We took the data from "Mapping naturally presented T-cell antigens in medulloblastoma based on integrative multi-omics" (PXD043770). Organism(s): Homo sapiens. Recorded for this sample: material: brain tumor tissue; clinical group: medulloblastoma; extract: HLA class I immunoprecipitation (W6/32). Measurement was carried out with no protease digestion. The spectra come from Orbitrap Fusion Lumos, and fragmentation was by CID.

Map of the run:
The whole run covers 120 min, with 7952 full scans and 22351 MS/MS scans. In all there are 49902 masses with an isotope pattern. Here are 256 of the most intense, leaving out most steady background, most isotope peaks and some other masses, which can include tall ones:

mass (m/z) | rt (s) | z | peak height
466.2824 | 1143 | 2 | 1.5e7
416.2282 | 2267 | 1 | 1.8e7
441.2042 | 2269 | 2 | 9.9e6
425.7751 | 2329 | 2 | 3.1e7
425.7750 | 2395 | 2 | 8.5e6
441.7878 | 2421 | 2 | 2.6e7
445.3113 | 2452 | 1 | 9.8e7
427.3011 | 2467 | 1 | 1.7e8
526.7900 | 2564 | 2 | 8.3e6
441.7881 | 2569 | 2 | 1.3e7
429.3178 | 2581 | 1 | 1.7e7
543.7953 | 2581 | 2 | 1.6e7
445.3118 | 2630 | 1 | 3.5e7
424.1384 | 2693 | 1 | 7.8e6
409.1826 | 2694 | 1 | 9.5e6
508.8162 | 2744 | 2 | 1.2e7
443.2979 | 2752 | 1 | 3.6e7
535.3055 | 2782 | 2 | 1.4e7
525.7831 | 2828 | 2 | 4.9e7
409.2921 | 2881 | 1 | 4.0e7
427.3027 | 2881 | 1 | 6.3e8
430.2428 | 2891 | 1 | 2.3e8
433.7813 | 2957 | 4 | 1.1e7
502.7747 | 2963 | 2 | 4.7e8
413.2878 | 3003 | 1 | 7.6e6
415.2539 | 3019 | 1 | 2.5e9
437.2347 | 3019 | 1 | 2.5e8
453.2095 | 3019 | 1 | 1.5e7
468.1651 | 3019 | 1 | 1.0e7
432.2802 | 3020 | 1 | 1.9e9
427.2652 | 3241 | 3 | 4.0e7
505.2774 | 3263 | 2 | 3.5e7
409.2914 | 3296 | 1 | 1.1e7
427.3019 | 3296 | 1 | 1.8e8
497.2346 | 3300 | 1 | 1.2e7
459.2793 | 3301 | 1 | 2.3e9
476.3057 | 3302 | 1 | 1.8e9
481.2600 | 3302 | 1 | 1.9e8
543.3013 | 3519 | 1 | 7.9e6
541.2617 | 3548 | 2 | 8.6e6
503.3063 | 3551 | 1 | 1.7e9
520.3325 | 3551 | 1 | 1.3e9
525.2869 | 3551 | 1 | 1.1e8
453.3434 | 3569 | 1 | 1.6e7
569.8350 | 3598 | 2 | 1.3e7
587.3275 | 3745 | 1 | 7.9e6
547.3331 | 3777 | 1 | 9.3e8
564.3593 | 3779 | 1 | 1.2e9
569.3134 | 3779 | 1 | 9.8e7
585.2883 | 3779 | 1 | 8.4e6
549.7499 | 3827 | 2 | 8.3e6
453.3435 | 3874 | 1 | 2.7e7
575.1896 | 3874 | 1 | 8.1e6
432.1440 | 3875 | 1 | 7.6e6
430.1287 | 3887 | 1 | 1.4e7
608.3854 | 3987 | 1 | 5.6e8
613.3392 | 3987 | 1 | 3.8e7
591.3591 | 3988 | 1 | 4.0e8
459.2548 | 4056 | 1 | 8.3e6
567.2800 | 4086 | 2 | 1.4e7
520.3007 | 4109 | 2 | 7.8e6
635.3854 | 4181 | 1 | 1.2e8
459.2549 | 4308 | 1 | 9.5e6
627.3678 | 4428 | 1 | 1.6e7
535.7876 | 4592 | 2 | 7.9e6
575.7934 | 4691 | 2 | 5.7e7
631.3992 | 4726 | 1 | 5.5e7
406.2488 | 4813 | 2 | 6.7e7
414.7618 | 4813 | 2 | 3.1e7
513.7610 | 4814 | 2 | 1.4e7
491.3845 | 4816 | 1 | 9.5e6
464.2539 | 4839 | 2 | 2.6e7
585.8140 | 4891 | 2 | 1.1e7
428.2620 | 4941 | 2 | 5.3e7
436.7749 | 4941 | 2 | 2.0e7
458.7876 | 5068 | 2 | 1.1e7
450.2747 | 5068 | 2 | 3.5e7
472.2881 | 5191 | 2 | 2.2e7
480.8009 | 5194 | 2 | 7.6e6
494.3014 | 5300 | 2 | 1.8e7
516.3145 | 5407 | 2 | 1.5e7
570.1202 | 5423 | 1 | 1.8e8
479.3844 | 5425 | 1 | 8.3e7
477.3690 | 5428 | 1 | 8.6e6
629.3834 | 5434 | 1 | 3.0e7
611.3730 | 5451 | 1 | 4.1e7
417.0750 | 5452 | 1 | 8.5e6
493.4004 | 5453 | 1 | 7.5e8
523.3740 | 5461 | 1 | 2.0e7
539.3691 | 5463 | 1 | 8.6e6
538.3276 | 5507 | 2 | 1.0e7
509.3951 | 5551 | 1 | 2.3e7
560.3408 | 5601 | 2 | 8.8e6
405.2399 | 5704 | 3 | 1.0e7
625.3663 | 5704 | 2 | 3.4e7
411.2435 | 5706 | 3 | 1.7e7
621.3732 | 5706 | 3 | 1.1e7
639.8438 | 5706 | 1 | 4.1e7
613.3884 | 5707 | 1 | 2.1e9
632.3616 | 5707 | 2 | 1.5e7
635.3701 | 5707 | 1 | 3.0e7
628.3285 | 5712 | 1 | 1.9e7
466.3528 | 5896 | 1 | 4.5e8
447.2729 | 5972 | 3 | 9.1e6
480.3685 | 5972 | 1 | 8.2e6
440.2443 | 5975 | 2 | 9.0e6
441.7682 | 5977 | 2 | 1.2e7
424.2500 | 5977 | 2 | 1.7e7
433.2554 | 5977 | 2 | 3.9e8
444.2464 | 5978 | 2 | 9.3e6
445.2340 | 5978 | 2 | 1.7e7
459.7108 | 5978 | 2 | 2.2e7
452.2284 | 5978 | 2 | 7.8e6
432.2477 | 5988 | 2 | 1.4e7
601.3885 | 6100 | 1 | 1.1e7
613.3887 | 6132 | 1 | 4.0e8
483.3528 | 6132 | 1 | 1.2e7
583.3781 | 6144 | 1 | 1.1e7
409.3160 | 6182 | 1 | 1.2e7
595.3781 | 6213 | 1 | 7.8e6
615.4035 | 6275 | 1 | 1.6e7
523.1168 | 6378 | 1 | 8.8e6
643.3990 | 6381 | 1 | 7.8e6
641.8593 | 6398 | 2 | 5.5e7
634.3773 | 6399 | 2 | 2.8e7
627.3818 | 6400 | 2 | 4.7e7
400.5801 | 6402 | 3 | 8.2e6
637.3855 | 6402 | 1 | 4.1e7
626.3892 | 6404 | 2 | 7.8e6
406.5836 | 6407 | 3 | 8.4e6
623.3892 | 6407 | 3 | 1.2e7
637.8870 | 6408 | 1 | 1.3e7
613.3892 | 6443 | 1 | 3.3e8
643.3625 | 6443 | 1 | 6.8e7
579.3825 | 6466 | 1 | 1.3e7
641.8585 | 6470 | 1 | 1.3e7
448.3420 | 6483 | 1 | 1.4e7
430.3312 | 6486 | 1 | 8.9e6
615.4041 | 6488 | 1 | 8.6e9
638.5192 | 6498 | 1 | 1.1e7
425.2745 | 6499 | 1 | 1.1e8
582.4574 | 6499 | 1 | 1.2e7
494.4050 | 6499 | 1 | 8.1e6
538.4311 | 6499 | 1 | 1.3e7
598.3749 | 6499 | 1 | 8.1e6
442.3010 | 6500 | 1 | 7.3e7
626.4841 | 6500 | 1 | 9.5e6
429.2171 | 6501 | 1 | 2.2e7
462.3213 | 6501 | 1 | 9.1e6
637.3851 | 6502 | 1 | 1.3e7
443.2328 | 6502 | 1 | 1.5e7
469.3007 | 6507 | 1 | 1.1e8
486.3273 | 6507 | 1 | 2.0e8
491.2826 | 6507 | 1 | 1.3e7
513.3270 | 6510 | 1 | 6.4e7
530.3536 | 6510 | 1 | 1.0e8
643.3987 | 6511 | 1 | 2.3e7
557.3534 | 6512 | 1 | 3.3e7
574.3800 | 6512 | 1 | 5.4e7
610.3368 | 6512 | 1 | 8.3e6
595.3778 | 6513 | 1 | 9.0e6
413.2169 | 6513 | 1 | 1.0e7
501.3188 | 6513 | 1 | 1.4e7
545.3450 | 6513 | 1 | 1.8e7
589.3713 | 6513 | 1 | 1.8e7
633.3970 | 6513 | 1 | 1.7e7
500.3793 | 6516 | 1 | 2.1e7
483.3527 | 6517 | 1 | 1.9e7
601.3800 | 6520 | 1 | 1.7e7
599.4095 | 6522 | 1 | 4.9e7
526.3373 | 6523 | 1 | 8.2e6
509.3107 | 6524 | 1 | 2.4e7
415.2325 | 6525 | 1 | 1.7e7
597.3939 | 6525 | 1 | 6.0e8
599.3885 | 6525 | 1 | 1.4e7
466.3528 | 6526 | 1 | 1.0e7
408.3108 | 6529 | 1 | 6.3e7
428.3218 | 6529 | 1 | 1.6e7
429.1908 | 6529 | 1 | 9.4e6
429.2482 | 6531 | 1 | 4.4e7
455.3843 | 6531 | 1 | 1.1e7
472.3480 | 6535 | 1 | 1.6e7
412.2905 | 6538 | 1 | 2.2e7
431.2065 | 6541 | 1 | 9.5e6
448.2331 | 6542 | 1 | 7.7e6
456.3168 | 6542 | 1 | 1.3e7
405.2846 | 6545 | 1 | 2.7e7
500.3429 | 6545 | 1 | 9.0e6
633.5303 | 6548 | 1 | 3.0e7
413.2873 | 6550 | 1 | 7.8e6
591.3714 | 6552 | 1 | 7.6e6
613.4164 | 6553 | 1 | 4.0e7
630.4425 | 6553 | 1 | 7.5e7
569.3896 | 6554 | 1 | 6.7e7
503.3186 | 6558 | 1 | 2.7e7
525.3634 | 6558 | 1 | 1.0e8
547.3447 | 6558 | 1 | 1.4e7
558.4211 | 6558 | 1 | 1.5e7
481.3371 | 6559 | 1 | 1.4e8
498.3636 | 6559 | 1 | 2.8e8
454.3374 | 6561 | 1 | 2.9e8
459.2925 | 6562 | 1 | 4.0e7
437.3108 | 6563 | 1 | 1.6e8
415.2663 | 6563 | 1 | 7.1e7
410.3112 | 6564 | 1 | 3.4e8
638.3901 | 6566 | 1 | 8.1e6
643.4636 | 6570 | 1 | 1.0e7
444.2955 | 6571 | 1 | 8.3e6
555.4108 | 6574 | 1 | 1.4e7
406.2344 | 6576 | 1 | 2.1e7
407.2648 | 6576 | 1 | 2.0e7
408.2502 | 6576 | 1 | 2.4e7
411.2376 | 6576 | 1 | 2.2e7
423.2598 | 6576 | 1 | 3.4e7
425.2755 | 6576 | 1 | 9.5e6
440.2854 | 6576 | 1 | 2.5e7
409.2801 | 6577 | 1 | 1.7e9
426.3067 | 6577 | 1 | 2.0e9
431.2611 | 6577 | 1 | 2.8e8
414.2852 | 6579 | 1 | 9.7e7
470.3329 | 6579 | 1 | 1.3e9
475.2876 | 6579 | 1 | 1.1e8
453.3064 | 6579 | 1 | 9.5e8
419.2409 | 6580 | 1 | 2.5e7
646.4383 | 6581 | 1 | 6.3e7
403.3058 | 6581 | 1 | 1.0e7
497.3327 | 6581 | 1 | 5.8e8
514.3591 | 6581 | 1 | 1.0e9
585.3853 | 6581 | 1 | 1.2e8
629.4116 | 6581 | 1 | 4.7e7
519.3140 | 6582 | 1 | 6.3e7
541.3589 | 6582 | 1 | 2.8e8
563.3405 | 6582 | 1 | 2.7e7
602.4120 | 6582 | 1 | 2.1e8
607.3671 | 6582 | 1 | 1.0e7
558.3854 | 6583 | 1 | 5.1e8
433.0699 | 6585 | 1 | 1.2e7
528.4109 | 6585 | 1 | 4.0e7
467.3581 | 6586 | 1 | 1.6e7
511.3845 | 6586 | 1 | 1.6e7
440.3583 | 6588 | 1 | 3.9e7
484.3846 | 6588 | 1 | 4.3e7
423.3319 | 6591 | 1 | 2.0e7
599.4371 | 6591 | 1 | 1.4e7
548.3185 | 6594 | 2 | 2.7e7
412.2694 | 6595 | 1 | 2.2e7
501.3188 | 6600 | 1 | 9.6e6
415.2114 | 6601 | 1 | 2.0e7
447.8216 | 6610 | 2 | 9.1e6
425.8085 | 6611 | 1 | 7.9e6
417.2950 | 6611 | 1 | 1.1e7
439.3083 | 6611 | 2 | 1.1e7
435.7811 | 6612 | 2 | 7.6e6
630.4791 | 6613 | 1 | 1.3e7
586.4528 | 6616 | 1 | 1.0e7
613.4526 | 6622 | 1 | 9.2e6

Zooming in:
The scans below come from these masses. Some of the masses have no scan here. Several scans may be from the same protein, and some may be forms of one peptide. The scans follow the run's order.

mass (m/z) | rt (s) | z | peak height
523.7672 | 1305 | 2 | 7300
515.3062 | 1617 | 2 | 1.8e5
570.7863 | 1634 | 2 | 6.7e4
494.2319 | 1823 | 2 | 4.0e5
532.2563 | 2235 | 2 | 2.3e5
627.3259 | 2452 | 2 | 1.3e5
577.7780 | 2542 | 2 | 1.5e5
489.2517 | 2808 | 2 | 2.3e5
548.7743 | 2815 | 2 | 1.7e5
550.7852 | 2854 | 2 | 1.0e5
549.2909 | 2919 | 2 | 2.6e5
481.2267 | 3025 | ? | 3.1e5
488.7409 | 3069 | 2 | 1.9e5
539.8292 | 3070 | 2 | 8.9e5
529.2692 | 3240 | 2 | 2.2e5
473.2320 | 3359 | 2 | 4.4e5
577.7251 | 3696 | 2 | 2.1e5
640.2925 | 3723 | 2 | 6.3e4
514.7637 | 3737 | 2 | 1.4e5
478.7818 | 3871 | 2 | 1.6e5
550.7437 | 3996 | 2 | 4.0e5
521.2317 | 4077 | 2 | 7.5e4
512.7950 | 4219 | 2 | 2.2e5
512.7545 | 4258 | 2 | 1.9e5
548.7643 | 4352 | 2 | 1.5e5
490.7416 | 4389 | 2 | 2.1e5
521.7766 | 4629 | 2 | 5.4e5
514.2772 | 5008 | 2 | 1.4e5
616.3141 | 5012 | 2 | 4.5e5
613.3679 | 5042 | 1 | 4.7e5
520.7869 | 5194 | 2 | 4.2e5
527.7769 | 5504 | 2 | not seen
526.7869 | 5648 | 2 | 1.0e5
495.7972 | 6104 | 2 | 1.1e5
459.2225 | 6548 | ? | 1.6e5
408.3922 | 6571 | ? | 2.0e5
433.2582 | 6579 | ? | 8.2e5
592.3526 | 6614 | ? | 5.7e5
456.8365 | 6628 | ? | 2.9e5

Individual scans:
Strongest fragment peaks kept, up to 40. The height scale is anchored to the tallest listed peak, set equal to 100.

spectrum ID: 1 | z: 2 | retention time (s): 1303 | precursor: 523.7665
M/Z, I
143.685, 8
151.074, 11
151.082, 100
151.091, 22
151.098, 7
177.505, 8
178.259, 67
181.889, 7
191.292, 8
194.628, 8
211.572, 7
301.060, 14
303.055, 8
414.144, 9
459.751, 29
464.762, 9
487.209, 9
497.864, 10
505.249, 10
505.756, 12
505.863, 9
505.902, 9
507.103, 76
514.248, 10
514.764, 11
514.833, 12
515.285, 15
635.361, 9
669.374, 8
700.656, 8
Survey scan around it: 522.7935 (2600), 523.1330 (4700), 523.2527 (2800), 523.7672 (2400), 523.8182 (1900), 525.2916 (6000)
Ion assignments: none made
Candidate: unassigned

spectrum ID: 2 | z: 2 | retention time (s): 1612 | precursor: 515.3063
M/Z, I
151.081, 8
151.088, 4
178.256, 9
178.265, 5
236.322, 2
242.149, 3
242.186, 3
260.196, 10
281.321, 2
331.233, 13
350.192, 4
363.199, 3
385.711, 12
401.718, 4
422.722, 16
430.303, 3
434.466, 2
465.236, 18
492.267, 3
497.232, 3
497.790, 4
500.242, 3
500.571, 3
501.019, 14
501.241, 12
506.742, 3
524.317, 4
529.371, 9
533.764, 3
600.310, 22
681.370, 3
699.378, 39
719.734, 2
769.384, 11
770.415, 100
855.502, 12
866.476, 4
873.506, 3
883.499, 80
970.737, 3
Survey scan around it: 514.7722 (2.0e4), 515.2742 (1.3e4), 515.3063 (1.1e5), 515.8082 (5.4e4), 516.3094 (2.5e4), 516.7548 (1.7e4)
Ion assignments:
  242.186 y2-H2O+
  260.196 y2+
  331.233 y3+
  350.192 b6++
  385.711 b7++
  430.303 y4+
  501.241 b4+
  529.371 y5+
  600.310 b5+
  681.370 b6-H2O+
  699.378 b6+
  770.415 b7+
  855.502 a8+
  866.476 b8-NH3+
  873.506 y8+
  883.499 b8+
Candidate: RTNEVVAIK, probability 99%

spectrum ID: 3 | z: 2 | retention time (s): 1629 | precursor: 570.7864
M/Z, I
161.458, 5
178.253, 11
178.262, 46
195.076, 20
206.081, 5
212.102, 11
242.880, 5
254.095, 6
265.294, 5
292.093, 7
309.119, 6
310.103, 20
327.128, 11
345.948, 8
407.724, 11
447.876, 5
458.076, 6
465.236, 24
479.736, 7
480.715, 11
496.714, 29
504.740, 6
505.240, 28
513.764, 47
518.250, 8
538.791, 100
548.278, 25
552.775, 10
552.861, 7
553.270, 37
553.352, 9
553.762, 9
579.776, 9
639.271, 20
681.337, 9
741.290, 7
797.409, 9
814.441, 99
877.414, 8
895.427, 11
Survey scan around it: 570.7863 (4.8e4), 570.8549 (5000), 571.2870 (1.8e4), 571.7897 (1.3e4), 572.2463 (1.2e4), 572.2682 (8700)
Ion assignments:
  195.076 b2-NH3+
  212.102 b2+
  309.119 b3-H2O+
  310.103 b3-NH3+
  327.128 b3+
  407.724 y7++
  465.236 y8++
  505.240 b9++
  513.764 y9++
  639.271 b6+
  797.409 y7-NH3+
  814.441 y7+
  877.414 b8-H2O+
  895.427 b8+
Candidate: NPDPSQKQNL, probability 99%

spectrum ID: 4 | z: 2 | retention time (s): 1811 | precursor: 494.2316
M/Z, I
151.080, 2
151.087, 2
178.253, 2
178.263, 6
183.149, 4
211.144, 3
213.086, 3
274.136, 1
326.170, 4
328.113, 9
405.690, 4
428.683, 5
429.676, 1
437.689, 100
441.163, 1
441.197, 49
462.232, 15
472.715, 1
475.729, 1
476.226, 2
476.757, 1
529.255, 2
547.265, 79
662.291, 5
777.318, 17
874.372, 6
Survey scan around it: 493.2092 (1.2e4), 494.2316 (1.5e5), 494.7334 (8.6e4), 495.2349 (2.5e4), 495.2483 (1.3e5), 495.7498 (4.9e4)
Ion assignments:
  183.149 a2+
  211.144 b2+
  213.086 internal-PD
  274.136 y4++
  326.170 b3+
  328.113 internal-PDD
  405.690 y7-CH4SO++
  428.683 y7-H2O++
  437.689 y7++
  441.197 b4+
  462.232 prec-CH4SO++
  529.255 y4-H2O+
  547.265 y4+
  662.291 y5+
  777.318 y6+
  874.372 y7+
Candidate: LPDDPRQM(ox), probability 99%

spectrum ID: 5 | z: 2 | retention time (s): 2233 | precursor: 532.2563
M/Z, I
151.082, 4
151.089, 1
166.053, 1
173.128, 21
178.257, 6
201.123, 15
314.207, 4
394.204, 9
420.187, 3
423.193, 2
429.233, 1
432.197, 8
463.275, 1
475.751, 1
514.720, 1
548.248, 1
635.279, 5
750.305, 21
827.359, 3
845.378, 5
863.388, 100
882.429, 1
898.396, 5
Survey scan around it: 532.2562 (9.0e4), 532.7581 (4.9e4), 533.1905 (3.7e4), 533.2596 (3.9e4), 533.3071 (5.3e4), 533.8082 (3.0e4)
Ion assignments:
  173.128 a2+
  201.123 b2+
  314.207 b3+
  420.187 y3+
  423.193 y7-H2O++
  429.233 b4+
  432.197 y7++
  548.248 y4+
  635.279 y5+
  750.305 y6+
  845.378 y7-H2O+
  863.388 y7+
  882.429 b8+
Candidate: TVIDSQTHY, probability 99%

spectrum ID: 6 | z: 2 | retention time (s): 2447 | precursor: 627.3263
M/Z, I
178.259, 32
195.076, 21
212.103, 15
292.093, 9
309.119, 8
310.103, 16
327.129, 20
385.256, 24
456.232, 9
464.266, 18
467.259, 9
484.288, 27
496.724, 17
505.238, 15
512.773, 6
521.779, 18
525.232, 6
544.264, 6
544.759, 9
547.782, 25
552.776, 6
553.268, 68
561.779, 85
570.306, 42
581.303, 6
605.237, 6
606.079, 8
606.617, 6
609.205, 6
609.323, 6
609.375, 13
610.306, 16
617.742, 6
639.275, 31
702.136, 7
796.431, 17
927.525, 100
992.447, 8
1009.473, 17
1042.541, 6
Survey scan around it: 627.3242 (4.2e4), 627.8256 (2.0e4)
Compared with scan 3, this peptide measures about 113.08 Da heavier. The peaks in common include scan 3's b2+, b3+, b6+ and b9++. Shifted by that mass, divided by the ion's charge: scan 3's y7+ to 927.525 (y8+ here), y7++ to 464.266 (y8++ here), y8++ to 521.779 (y9++ here), y9++ to 570.306 (y10++ here).
Ion assignments:
  195.076 b2-NH3+
  212.103 b2+
  309.119 b3-H2O+
  310.103 b3-NH3+
  327.129 b3+
  464.266 y8++
  484.288 internal-KQNL
  496.724 b9-NH3++
  505.238 b9++
  512.773 y9-H2O++
  521.779 y9++
  525.232 internal-PDPSQ
  552.776 b10-H2O++
  553.268 b10-NH3++
  561.779 b10++
  570.306 y10++
  639.275 b6+
  927.525 y8+
  992.447 b9-NH3+
  1009.473 b9+
Candidate: NPDPSQKQNLL, probability 99%

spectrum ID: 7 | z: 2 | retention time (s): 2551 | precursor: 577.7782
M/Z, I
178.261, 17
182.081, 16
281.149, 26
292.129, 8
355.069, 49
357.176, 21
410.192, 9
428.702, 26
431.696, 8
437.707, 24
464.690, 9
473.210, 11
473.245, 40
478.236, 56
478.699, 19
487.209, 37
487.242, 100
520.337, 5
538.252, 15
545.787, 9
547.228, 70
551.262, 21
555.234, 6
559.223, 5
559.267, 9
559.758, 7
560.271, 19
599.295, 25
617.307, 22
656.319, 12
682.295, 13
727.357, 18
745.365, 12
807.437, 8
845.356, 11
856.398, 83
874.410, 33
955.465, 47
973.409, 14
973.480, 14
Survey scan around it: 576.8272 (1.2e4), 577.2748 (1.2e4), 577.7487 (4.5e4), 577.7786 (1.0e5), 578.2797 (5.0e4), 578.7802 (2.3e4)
Ion assignments:
  182.081 y1+
  281.149 y2+
  357.176 internal-GAEV
  410.192 y3+
  428.702 b8-H2O++
  437.707 b8++
  478.236 b9-H2O++
  487.242 b9++
  538.252 y5+
  599.295 b5-H2O+
  617.307 b5+
  656.319 b6-H2O+
  727.357 b7-H2O+
  745.365 b7+
  807.437 y7+
  856.398 b8-H2O+
  874.410 b8+
  955.465 b9-H2O+
  973.480 b9+
Candidate: EAM(ox)RIGAEVY, probability 99%

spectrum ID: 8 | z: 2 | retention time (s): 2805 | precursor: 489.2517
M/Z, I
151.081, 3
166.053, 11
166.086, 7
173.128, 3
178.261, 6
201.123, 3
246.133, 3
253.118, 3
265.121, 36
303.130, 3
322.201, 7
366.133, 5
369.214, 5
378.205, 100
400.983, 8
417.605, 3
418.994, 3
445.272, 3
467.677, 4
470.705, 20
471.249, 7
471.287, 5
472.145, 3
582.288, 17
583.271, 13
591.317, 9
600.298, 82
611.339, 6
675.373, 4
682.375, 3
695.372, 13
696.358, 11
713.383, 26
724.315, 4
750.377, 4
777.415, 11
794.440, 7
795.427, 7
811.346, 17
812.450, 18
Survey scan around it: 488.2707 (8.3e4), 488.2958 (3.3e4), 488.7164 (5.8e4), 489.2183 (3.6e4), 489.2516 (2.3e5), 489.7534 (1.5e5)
Ion assignments:
  166.053 y1+
  201.123 y2-CH4SO+
  265.121 y2+
  303.130 b3+
  378.205 y3+
  582.288 b6-H2O+
  583.271 b6-NH3+
  600.298 b6+
  675.373 y6+
  695.372 b7-H2O+
  696.358 b7-NH3+
  713.383 b7+
  794.440 b8-H2O+
  795.427 b8-NH3+
  812.450 b8+
Candidate: TNSPTVIVM(ox), probability 99%

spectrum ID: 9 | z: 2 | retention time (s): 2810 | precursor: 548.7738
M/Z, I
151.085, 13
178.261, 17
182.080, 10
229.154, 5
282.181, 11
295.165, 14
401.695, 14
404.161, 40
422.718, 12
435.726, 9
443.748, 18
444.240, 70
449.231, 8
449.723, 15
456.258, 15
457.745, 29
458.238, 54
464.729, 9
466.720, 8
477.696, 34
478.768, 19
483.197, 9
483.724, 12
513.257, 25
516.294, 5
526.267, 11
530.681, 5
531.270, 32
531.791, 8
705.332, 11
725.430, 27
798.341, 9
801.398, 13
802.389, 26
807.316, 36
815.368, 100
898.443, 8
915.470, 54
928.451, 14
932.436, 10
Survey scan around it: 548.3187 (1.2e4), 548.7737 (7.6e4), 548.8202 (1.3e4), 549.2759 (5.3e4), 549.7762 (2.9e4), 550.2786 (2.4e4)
Ion assignments:
  151.085 b2-H2O+
  182.080 y1+
  282.181 b3+
  295.165 y2+
  401.695 b8++
  449.231 b9-H2O++
  449.723 b9-NH3++
  458.238 b9++
  464.729 y8++
  513.257 y9++
  516.294 b5+
  798.341 y7-NH3+
  802.389 b8+
  815.368 y7+
  898.443 b9-NH3+
  915.470 b9+
  928.451 y8+
Candidate: APIPHDGNLY, probability 99%

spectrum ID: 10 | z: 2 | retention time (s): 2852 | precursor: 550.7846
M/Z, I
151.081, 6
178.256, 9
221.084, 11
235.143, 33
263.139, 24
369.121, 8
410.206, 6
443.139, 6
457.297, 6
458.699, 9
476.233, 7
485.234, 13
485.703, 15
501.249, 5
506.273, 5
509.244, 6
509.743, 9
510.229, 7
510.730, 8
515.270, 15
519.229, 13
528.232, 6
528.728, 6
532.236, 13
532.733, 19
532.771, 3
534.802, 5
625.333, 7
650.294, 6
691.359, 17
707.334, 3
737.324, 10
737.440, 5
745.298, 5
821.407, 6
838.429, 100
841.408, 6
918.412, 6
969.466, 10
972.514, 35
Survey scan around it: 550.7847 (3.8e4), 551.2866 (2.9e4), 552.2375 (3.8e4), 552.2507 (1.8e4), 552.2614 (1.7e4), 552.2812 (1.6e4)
Ion assignments:
  235.143 a2+
  263.139 b2+
  410.206 b3+
  476.233 y4+
  485.234 b8++
  501.249 y8++
  625.333 b5+
  691.359 y6+
  821.407 y7-NH3+
  838.429 y7+
  841.408 b7+
  969.466 b8+
Candidate: VYFSKSEQL, probability 99%

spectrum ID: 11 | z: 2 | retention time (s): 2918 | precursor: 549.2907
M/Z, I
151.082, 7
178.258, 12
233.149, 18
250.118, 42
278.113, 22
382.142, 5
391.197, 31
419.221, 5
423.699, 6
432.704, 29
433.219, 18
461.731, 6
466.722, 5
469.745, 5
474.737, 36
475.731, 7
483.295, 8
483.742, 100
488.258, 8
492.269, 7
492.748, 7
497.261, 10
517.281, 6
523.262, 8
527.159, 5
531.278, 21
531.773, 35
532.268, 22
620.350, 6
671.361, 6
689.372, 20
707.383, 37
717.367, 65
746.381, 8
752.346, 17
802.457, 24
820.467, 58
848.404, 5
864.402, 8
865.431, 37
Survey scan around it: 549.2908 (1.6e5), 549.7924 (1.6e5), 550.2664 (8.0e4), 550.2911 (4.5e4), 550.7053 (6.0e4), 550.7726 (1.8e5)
Ion assignments:
  233.149 y2+
  250.118 a2+
  278.113 b2+
  391.197 b3+
  433.219 b7++
  474.737 b8-H2O++
  483.295 y4+
  483.742 b8++
  492.269 y8++
  620.350 y5+
  689.372 y6-H2O+
  707.383 y6+
  752.346 b6+
  802.457 y7-H2O+
  820.467 y7+
  848.404 b7-NH3+
  865.431 b7+
Candidate: NYLSHHLTI, probability 99%

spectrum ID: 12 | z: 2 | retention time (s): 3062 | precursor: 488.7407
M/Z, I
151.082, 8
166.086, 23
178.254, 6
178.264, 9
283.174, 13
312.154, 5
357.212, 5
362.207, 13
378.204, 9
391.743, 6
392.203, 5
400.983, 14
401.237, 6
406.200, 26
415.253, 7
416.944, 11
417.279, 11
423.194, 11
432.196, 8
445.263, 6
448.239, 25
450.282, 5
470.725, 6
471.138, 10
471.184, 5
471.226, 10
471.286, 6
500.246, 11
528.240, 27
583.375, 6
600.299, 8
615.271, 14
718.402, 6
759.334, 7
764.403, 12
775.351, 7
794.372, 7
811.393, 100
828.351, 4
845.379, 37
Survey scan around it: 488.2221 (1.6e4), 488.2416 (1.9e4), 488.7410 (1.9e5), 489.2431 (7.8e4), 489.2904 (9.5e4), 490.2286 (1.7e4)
Ion assignments:
  166.086 y1+
  312.154 internal-DPV
  362.207 y3+
  500.246 b5+
  615.271 b6+
  794.372 b8-NH3+
  811.393 b8+
Candidate: QATAQDPVF, probability 90%

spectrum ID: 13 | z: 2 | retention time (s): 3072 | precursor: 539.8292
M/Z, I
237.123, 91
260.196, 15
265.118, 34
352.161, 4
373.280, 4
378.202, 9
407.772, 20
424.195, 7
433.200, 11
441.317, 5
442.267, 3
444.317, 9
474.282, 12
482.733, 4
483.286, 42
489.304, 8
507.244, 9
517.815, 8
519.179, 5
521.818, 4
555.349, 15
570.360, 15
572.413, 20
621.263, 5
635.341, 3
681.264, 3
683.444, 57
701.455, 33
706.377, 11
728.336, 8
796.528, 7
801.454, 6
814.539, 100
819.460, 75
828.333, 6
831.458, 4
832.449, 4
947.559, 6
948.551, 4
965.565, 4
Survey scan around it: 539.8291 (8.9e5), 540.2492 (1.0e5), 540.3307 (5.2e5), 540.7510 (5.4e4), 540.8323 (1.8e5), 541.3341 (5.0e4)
Ion assignments:
  237.123 a2+
  260.196 y2+
  265.118 b2+
  373.280 y3+
  378.202 b3+
  407.772 y7++
  441.317 internal-KAIK
  442.267 internal-LEKA
  444.317 y4+
  474.282 b8++
  489.304 y8++
  507.244 b4+
  572.413 y5+
  635.341 b5+
  683.444 y6-H2O+
  701.455 y6+
  706.377 b6+
  796.528 y7-H2O+
  801.454 b7-H2O+
  814.539 y7+
  819.460 b7+
  947.559 b8+
Candidate: TYLEKAIKI, probability 99%

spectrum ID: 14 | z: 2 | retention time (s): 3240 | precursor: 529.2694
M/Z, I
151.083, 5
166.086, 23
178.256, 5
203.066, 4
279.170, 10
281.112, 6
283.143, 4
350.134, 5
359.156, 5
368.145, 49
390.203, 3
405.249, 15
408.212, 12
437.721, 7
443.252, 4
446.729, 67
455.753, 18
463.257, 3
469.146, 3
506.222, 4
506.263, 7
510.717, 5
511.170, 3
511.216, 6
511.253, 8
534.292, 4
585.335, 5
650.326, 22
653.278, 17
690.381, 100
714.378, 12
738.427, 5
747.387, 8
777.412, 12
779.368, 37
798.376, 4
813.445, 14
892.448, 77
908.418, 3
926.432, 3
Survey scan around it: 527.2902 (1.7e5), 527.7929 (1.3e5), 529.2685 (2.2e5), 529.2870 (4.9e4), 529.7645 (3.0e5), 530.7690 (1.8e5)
Ion assignments:
  166.086 y1+
  279.170 y2+
  390.203 y3-H2O+
  408.212 y3+
  437.721 b8-H2O++
  443.252 internal-TVEL
  446.729 b8++
  650.326 b6+
  779.368 b7+
  892.448 b8+
Candidate: HPSQTVELF, probability 90%
Probably mixed in: KYIEGVSDF (2+, m/z 529.26): y2+ 281.112, y3+ 368.145, b3+ 405.249, b4+ 534.292, y6+ 653.278, b6+ 690.381, b7+ 777.412

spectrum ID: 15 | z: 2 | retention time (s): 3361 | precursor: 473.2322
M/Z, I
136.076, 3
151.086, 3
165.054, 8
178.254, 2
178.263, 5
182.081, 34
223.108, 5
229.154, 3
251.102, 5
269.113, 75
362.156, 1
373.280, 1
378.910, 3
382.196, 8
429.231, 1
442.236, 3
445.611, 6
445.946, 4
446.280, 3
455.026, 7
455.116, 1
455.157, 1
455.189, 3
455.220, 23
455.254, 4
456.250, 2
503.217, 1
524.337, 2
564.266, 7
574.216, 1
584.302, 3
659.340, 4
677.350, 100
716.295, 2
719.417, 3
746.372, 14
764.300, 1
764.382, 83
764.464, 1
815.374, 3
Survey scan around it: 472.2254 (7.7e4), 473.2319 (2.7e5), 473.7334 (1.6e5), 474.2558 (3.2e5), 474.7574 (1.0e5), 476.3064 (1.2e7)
Ion assignments:
  136.076 Y immonium
  182.081 y1+
  251.102 y2-H2O+
  269.113 y2+
  382.196 y3+
  564.266 b5+
  659.340 b6-H2O+
  677.350 b6+
  746.372 b7-H2O+
  764.382 b7+
Candidate: YPTTTISY, probability 90% or DFISTLSY, probability 5%
More than one sequence is compatible with the scan.

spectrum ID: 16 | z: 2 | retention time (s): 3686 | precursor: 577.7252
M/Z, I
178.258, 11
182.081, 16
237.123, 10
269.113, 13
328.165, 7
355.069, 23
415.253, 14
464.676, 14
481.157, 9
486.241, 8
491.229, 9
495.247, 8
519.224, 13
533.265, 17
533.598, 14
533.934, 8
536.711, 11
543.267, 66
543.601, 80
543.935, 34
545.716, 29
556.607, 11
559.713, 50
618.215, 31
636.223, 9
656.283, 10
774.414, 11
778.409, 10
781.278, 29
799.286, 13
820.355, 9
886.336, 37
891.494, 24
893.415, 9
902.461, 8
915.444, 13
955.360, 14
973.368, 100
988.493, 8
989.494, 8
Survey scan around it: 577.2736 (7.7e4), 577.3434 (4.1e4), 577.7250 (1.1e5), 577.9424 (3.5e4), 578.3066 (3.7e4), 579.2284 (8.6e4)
Ion assignments:
  182.081 y1+
  269.113 y2+
  328.165 a3+
  464.676 y7-H2O++
  481.157 y4-H2O+
  491.229 a4+
  519.224 b4+
  618.215 y5-H2O+
  636.223 y5+
  656.283 b5+
  781.278 y6-H2O+
  799.286 y6+
  886.336 b7+
  955.360 b8-H2O+
  973.368 b8+
Candidate: (pyro)-QPFYHDDSY, probability 99%

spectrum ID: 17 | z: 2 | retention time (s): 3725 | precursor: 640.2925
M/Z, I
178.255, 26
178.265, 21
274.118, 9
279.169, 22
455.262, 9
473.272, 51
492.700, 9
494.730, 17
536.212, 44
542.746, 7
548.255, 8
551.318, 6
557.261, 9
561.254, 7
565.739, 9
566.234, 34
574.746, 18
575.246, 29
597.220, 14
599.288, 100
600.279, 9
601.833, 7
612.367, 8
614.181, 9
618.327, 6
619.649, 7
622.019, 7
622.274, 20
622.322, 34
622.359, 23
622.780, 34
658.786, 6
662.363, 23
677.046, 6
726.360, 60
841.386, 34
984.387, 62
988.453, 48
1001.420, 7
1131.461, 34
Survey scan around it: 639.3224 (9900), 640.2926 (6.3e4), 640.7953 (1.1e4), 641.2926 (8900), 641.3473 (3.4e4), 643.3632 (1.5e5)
Ion assignments:
  274.118 b2-H2O+
  279.169 y2+
  492.700 b8-NH3++
  494.730 y8++
  536.212 b4-H2O+
  565.739 b9-H2O++
  566.234 b9-NH3++
  574.746 b9++
  662.363 y6-CH4SO+
  726.360 y6+
  841.386 y7+
  984.387 b8-NH3+
  988.453 y8+
  1001.420 b8+
  1131.461 b9-NH3+
Candidate: QYFDSRGM(ox)FI, probability 99%

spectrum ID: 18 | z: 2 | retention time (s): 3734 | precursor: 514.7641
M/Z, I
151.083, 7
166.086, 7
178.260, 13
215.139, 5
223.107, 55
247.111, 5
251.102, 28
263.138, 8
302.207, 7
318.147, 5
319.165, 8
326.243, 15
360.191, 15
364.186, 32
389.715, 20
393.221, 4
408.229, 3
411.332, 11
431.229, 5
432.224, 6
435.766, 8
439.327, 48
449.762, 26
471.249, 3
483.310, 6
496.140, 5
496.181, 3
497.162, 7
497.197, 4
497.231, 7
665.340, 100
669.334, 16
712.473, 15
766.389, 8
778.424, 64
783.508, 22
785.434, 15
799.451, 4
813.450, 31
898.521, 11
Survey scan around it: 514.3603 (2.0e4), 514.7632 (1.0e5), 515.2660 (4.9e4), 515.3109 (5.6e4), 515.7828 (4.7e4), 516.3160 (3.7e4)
Ion assignments:
  166.086 y1+
  223.107 a2+
  251.102 b2+
  263.138 y2+
  360.191 y3+
  364.186 b3+
  389.715 y7++
  431.229 y4+
  432.224 b8++
  471.249 y8++
  665.340 y6+
  669.334 b6+
  766.389 b7+
  778.424 y7+
Candidate: SYLPHAPPF, probability 99%
Probably mixed in: VM(ox)APRTLLL (2+, m/z 515.31): b2+ 247.111, b3+ 318.147, y6+ 712.473, y7+ 783.508, b7+ 785.434, b8+ 898.521

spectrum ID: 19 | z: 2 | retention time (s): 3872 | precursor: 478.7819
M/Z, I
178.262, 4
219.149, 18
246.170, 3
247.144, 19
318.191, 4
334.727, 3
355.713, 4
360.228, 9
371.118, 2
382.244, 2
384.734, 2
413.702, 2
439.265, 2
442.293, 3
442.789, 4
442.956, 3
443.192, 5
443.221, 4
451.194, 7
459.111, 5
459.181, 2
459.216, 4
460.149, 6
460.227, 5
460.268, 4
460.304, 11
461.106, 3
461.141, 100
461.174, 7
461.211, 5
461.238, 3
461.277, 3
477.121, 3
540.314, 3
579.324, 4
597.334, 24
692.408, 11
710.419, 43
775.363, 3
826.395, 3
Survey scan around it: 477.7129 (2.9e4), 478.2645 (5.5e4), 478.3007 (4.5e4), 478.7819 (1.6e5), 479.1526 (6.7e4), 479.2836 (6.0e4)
Ion assignments:
  219.149 a2+
  247.144 b2+
  355.713 y7++
  360.228 b3+
  382.244 y3+
  439.265 y4+
  540.314 y5+
  579.324 y6-H2O+
  597.334 y6+
  692.408 y7-H2O+
  710.419 y7+
Candidate: VFIGTGHLL, probability 99%

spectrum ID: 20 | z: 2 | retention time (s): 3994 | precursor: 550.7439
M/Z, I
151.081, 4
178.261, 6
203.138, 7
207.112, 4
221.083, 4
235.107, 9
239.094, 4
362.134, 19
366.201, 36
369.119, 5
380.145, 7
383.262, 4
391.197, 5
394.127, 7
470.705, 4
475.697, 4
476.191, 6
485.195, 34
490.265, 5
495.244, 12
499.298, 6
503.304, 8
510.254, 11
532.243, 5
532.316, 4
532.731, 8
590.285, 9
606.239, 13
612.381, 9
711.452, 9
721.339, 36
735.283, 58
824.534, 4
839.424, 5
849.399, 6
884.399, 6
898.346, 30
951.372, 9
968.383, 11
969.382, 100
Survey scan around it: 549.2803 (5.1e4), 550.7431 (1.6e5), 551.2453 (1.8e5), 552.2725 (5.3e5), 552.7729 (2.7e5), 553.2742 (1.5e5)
Ion assignments:
  203.138 y2+
  207.112 internal-YA-CO
  235.107 internal-YA
  362.134 b3-H2O+
  366.201 y3+
  380.145 b3+
  495.244 y4+
  606.239 b5+
  721.339 y6+
  735.283 b6+
  884.399 y7+
  898.346 b7+
  951.372 b8-H2O+
  969.382 b8+
Candidate: DTYPEEYAL, probability 99%
Probably mixed in: NYLVLPNRI (2+, m/z 551.32): b3+ 391.197, b4+ 490.265, y4+ 499.298, y5+ 612.381, y6+ 711.452, y7+ 824.534

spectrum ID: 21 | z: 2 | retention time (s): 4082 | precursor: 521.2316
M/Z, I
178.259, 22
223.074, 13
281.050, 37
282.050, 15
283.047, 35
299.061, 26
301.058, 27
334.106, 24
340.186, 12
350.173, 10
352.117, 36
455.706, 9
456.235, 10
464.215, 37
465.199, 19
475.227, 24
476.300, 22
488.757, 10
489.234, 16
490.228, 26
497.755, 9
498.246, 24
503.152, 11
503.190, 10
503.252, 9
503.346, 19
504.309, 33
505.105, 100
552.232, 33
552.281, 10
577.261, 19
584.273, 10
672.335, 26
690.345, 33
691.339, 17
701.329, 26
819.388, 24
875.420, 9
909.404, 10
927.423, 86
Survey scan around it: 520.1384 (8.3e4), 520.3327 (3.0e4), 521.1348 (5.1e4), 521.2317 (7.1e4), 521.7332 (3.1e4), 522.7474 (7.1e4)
Ion assignments:
  223.074 y2+
  334.106 y3-H2O+
  352.117 y3+
  465.199 y4+
  489.234 prec-CH4SO++
  490.228 b4+
  552.232 y5+
  577.261 b5+
  672.335 b6-H2O+
  690.345 b6+
  819.388 b7+
  909.404 y8-H2O+
Candidate: NFDLSIEGM(ox), probability 99%

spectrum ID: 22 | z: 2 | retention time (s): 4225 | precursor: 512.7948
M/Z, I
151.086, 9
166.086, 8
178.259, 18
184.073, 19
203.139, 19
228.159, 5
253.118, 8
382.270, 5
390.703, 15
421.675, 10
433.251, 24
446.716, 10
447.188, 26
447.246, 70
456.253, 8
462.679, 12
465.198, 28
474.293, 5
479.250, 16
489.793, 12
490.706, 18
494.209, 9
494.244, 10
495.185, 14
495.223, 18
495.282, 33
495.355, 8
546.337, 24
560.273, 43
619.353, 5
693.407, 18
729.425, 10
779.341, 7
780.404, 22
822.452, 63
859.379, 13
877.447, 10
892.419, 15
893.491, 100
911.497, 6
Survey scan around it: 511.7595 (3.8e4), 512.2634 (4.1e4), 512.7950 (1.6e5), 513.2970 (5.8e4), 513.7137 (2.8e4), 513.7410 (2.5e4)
Ion assignments:
  203.139 y2+
  447.246 b8++
  456.253 y8++
  479.250 y4+
  546.337 b5+
  693.407 b6+
  822.452 b7+
  893.491 b8+
  911.497 y8+
Candidate: LPVHVFEAL, probability 99%

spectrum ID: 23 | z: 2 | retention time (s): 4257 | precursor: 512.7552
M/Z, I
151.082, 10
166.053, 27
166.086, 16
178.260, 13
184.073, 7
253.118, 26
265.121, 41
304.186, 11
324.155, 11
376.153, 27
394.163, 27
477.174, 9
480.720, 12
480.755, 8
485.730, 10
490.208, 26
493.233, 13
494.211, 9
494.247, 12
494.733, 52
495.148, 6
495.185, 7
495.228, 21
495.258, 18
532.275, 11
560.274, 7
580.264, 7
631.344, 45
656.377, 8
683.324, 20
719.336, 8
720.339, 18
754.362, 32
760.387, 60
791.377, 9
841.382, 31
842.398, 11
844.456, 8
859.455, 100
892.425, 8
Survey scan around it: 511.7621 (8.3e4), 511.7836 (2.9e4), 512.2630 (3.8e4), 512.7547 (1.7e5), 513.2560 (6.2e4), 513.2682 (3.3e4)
Ion assignments:
  166.053 y1+
  265.121 y2+
  376.153 y3-H2O+
  394.163 y3+
  480.755 prec-CH4SO++
  493.233 y4+
  532.275 b5+
  580.264 y5+
  631.344 b6+
  760.387 b7+
  859.455 b8+
Candidate: LPSFSVEVM(ox), probability 99%

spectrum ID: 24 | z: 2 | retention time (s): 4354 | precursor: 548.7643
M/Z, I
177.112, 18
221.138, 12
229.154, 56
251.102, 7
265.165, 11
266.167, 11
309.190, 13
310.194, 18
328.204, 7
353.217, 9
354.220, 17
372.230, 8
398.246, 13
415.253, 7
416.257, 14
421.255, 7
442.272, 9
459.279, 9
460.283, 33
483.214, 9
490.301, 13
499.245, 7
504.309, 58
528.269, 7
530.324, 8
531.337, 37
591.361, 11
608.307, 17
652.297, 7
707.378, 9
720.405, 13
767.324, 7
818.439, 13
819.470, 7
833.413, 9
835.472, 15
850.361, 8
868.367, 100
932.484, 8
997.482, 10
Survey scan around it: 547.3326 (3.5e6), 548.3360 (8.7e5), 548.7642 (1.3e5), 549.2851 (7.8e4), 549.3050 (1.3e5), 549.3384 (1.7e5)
Ion assignments:
  229.154 y2+
  652.297 b5+
  767.324 b6+
  850.361 b7-H2O+
  868.367 b7+
Candidate: LPDYYDTPL, probability 90%
Probably mixed in: DYVEGLRVF (2+, m/z 549.29): y3+ 421.255, y5+ 591.361, y6+ 720.405, y7+ 819.470, b7+ 833.413, b8+ 932.484

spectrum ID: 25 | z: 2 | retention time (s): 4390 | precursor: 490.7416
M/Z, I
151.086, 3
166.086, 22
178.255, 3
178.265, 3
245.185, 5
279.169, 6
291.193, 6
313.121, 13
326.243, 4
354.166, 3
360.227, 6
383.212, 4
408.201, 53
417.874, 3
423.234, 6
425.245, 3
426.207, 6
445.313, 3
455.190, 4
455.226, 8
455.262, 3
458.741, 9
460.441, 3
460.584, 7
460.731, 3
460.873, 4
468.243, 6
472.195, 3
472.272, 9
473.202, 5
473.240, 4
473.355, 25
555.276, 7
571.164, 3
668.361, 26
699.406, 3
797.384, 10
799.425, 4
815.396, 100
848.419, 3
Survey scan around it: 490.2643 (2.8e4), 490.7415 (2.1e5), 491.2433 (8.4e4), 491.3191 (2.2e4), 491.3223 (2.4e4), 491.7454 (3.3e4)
Ion assignments:
  166.086 y1+
  313.121 y2+
  426.207 y3+
  458.741 prec-CH4SO++
  555.276 b6+
  668.361 b7+
  797.384 b8-H2O+
  815.396 b8+
Candidate: TPLGGEIM(ox)F, probability 90%

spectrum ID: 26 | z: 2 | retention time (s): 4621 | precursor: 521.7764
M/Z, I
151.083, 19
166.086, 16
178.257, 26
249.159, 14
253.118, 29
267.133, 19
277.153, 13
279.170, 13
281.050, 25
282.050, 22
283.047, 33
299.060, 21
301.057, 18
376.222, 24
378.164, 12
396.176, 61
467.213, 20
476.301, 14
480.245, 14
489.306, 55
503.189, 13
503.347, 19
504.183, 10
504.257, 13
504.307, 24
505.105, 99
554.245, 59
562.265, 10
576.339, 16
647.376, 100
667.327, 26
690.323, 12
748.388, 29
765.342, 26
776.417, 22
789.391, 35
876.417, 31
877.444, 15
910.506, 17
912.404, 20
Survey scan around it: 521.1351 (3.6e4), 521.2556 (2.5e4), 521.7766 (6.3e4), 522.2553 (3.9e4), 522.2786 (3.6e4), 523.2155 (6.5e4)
Ion assignments:
  166.086 y1+
  249.159 a2+
  267.133 y2+
  277.153 b2+
  376.222 b3+
  378.164 y3-H2O+
  396.176 y3+
  467.213 y4+
  489.306 b4+
  554.245 y5+
  576.339 b5+
  647.376 b6+
  667.327 y6+
  748.388 y7-H2O+
  776.417 b7+
Candidate: IYVISAETF, probability 99%
Probably mixed in: FPPGYQVSF (2+, m/z 521.26): y2+ 253.118, y4+ 480.245, b5+ 562.265, b6+ 690.323, b7+ 789.391

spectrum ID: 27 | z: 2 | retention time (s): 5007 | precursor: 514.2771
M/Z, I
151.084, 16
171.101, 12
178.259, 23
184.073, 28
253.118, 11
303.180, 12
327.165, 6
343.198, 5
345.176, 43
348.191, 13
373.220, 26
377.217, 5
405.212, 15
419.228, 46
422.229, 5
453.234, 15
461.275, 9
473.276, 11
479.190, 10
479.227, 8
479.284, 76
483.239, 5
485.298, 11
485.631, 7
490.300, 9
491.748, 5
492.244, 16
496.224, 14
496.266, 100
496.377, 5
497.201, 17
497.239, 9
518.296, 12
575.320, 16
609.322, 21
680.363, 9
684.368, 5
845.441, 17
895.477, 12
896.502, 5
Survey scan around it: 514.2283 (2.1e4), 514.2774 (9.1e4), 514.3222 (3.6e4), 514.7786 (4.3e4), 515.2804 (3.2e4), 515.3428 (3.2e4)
Ion assignments:
  253.118 y2+
  345.176 internal-GSIS
  348.191 b3+
  419.228 b4+
  453.234 y4+
  490.300 a5+
  492.244 y5-H2O+
  518.296 b5+
  575.320 b6+
  609.322 y6+
  680.363 y7+
Candidate: AYIAVGSISF, probability 99%

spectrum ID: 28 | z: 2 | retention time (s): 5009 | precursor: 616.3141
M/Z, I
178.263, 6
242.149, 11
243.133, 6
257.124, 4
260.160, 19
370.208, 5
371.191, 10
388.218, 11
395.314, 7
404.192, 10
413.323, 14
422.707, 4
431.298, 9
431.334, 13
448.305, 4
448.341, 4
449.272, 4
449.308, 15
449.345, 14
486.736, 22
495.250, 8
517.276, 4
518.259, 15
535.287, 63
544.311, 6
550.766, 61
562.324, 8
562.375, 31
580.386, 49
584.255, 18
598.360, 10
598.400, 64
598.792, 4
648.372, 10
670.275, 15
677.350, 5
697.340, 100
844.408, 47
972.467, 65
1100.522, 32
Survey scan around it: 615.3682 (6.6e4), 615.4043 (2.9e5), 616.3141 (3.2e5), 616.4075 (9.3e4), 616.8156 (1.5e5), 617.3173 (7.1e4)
Ion assignments:
  242.149 y2-H2O+
  243.133 y2-NH3+
  257.124 internal-QQ
  260.160 y2+
  370.208 y3-H2O+
  371.191 y3-NH3+
  388.218 y3+
  404.192 internal-FQQ
  517.276 y4-H2O+
  518.259 y4-NH3+
  535.287 y4+
  584.255 b5+
  648.372 y5+
  697.340 b6+
  844.408 b7+
  972.467 b8+
  1100.522 b9+
Candidate: LPDEEIFQQL, probability 99%

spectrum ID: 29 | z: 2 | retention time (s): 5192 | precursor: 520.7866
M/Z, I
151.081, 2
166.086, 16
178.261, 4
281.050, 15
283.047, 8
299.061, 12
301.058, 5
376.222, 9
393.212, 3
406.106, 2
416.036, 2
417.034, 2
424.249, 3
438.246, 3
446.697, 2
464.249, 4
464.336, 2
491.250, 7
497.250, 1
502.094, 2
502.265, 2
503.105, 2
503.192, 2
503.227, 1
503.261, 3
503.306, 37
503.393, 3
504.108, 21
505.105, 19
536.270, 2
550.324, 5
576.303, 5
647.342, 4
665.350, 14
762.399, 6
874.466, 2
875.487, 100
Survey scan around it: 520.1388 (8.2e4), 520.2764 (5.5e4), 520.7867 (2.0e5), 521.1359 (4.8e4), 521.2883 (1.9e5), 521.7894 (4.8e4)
Ion assignments:
  166.086 y1+
  376.222 y3+
  491.250 y4+
  550.324 b5+
  647.342 b6-H2O+
  665.350 b6+
  762.399 b7+
  875.487 b8+
Candidate: IPEPIDPLF, probability 70% or PLPELDPLF, probability 30%
More than one sequence is compatible with the scan.
Probably mixed in: VFTEVANLF (2+, m/z 520.28): y3+ 393.212, y4+ 464.249, b5+ 576.303, b8+ 874.466

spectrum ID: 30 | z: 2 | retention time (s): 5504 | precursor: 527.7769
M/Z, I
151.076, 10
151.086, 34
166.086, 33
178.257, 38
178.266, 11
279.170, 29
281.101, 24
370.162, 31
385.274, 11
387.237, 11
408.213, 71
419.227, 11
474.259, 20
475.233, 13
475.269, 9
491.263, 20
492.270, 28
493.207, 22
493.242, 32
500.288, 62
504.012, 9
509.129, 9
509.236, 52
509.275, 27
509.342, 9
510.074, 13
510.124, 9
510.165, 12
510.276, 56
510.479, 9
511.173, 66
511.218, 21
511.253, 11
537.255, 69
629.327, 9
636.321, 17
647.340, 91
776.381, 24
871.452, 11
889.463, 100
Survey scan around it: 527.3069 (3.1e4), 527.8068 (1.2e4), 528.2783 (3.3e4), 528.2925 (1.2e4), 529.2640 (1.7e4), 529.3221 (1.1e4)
Ion assignments:
  166.086 y1+
  279.170 y2+
  408.213 y3+
  419.227 b4+
  500.288 b5-H2O+
  537.255 y4+
  629.327 b6-H2O+
  636.321 y5+
  647.340 b6+
  776.381 b7+
  871.452 b8-H2O+
  889.463 b8+
Candidate: FATVVEELF, probability 98%

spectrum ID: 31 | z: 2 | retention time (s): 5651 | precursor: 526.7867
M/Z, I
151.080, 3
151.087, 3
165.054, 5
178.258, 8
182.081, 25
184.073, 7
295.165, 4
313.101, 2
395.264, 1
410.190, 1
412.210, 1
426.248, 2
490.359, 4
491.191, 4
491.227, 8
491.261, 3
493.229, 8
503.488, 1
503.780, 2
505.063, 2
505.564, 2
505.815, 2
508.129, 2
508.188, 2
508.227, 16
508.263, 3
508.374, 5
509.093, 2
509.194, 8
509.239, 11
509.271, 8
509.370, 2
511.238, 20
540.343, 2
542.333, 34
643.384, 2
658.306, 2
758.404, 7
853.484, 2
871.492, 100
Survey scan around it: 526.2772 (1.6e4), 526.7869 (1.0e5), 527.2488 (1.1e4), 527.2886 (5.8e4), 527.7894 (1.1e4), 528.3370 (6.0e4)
Ion assignments:
  182.081 y1+
  295.165 y2+
  395.264 b4+
  410.190 y3+
  493.229 y4-H2O+
  511.238 y4+
  542.333 b5+
  643.384 b6+
  658.306 y5+
  758.404 b7+
  853.484 b8-H2O+
  871.492 b8+
Candidate: LPALFTDLY, probability 99%

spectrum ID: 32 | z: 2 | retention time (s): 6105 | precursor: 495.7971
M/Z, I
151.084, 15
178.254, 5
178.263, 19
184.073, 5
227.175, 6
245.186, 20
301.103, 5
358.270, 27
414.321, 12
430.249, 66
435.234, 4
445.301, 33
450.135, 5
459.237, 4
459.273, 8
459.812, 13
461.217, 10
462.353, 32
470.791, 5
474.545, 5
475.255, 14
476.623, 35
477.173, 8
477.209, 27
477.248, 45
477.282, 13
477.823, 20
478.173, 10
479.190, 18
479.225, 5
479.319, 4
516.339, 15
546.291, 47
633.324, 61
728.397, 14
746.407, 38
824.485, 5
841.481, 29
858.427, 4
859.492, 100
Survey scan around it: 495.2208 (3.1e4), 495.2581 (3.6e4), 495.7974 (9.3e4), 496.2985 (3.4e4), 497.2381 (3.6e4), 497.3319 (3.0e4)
Ion assignments:
  227.175 y2-H2O+
  245.186 y2+
  358.270 y3+
  445.301 y4+
  475.255 b4+
  516.339 y5+
  546.291 b5+
  633.324 b6+
  728.397 b7-H2O+
  746.407 b7+
  841.481 b8-H2O+
  859.492 b8+
Candidate: IFDVASIIL, probability 99%

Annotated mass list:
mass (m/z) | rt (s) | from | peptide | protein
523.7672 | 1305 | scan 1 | unknown | -
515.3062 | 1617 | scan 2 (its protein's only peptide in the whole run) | RTNEVVAIK | TAOK1 (rests on one peptide)
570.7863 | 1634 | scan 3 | NPDPSQKQNL | SPP1
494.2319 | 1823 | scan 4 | LPDDPRQM(ox) | CHURC1
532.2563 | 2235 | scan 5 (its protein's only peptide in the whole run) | TVIDSQTHY | TMED3 (rests on one peptide)
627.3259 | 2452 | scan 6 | NPDPSQKQNLL | SPP1
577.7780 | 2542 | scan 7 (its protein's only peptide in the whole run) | EAM(ox)RIGAEVY | ENO3 (or a close relative) (rests on one peptide)
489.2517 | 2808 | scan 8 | TNSPTVIVM(ox) | PFKFB3
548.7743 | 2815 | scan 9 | APIPHDGNLY | SDCBP
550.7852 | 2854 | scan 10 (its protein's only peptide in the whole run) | VYFSKSEQL | EPHA2 (rests on one peptide)
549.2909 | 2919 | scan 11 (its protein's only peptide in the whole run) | NYLSHHLTI | PAIP1 (rests on one peptide)
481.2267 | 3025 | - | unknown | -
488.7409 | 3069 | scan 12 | QATAQDPVF | TRRAP
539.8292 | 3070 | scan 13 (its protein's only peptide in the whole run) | TYLEKAIKI | USP7 (rests on one peptide)
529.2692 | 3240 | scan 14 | HPSQTVELF | TRRAP
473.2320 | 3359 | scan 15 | YPTTTISY | JUNB
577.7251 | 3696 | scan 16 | (pyro)-QPFYHDDSY | JUNB
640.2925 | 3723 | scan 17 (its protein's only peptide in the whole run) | QYFDSRGM(ox)FI | TMEM18 (rests on one peptide)
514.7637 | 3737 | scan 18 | SYLPHAPPF | JUNB
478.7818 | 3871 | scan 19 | VFIGTGHLL | LRRK2
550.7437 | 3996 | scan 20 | DTYPEEYAL | PFKFB3
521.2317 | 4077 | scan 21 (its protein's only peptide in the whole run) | NFDLSIEGM(ox) | BPI (rests on one peptide)
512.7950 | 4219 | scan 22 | LPVHVFEAL | PCIF1
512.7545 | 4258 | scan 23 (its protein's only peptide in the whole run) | LPSFSVEVM(ox) | AMFR (rests on one peptide)
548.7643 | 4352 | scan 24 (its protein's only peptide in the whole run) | LPDYYDTPL | PHLPP1 (rests on one peptide)
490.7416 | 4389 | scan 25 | TPLGGEIM(ox)F | LONP2
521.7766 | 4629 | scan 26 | IYVISAETF | ATP5PB
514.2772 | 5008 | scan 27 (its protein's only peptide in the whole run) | AYIAVGSISF | TMEM30A (rests on one peptide)
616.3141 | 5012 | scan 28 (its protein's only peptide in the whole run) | LPDEEIFQQL | COMMD8 (rests on one peptide)
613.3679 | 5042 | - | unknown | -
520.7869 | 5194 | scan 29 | IPEPIDPLF (uncertain) | RANBP2 (or a close relative), if the peptide is right
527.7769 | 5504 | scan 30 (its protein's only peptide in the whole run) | FATVVEELF | BCL2 (rests on one peptide)
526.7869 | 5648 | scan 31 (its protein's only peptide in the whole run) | LPALFTDLY | SNF8 (rests on one peptide)
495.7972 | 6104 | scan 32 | IFDVASIIL | TRRAP
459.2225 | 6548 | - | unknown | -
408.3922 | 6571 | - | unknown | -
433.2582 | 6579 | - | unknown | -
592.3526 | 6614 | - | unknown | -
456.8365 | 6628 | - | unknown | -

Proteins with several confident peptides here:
- Scans 3 and 6: 2 peptides of Osteopontin (SPP1, P10451). These scans cover residues 45-55 of its 314 residues.
- Scans 8 and 20: 2 peptides of 6-phosphofructo-2-kinase/fructose-2,6-bisphosphatase 3 (PFKFB3, Q16875). These scans cover residues 32-40 and 339-347 of its 520 residues.
- Scans 12, 14 and 32: 3 peptides of Transformation/transcription domain-associated protein (TRRAP, Q9Y4A5). These scans cover residues 1118-1126, 1565-1573 and 3405-3413 of its 3859 residues.
- Scans 15, 16 and 18: 3 peptides of Transcription factor JunB (JUNB, P17275). These scans cover residues 7-15 and 208-222 of its 347 residues.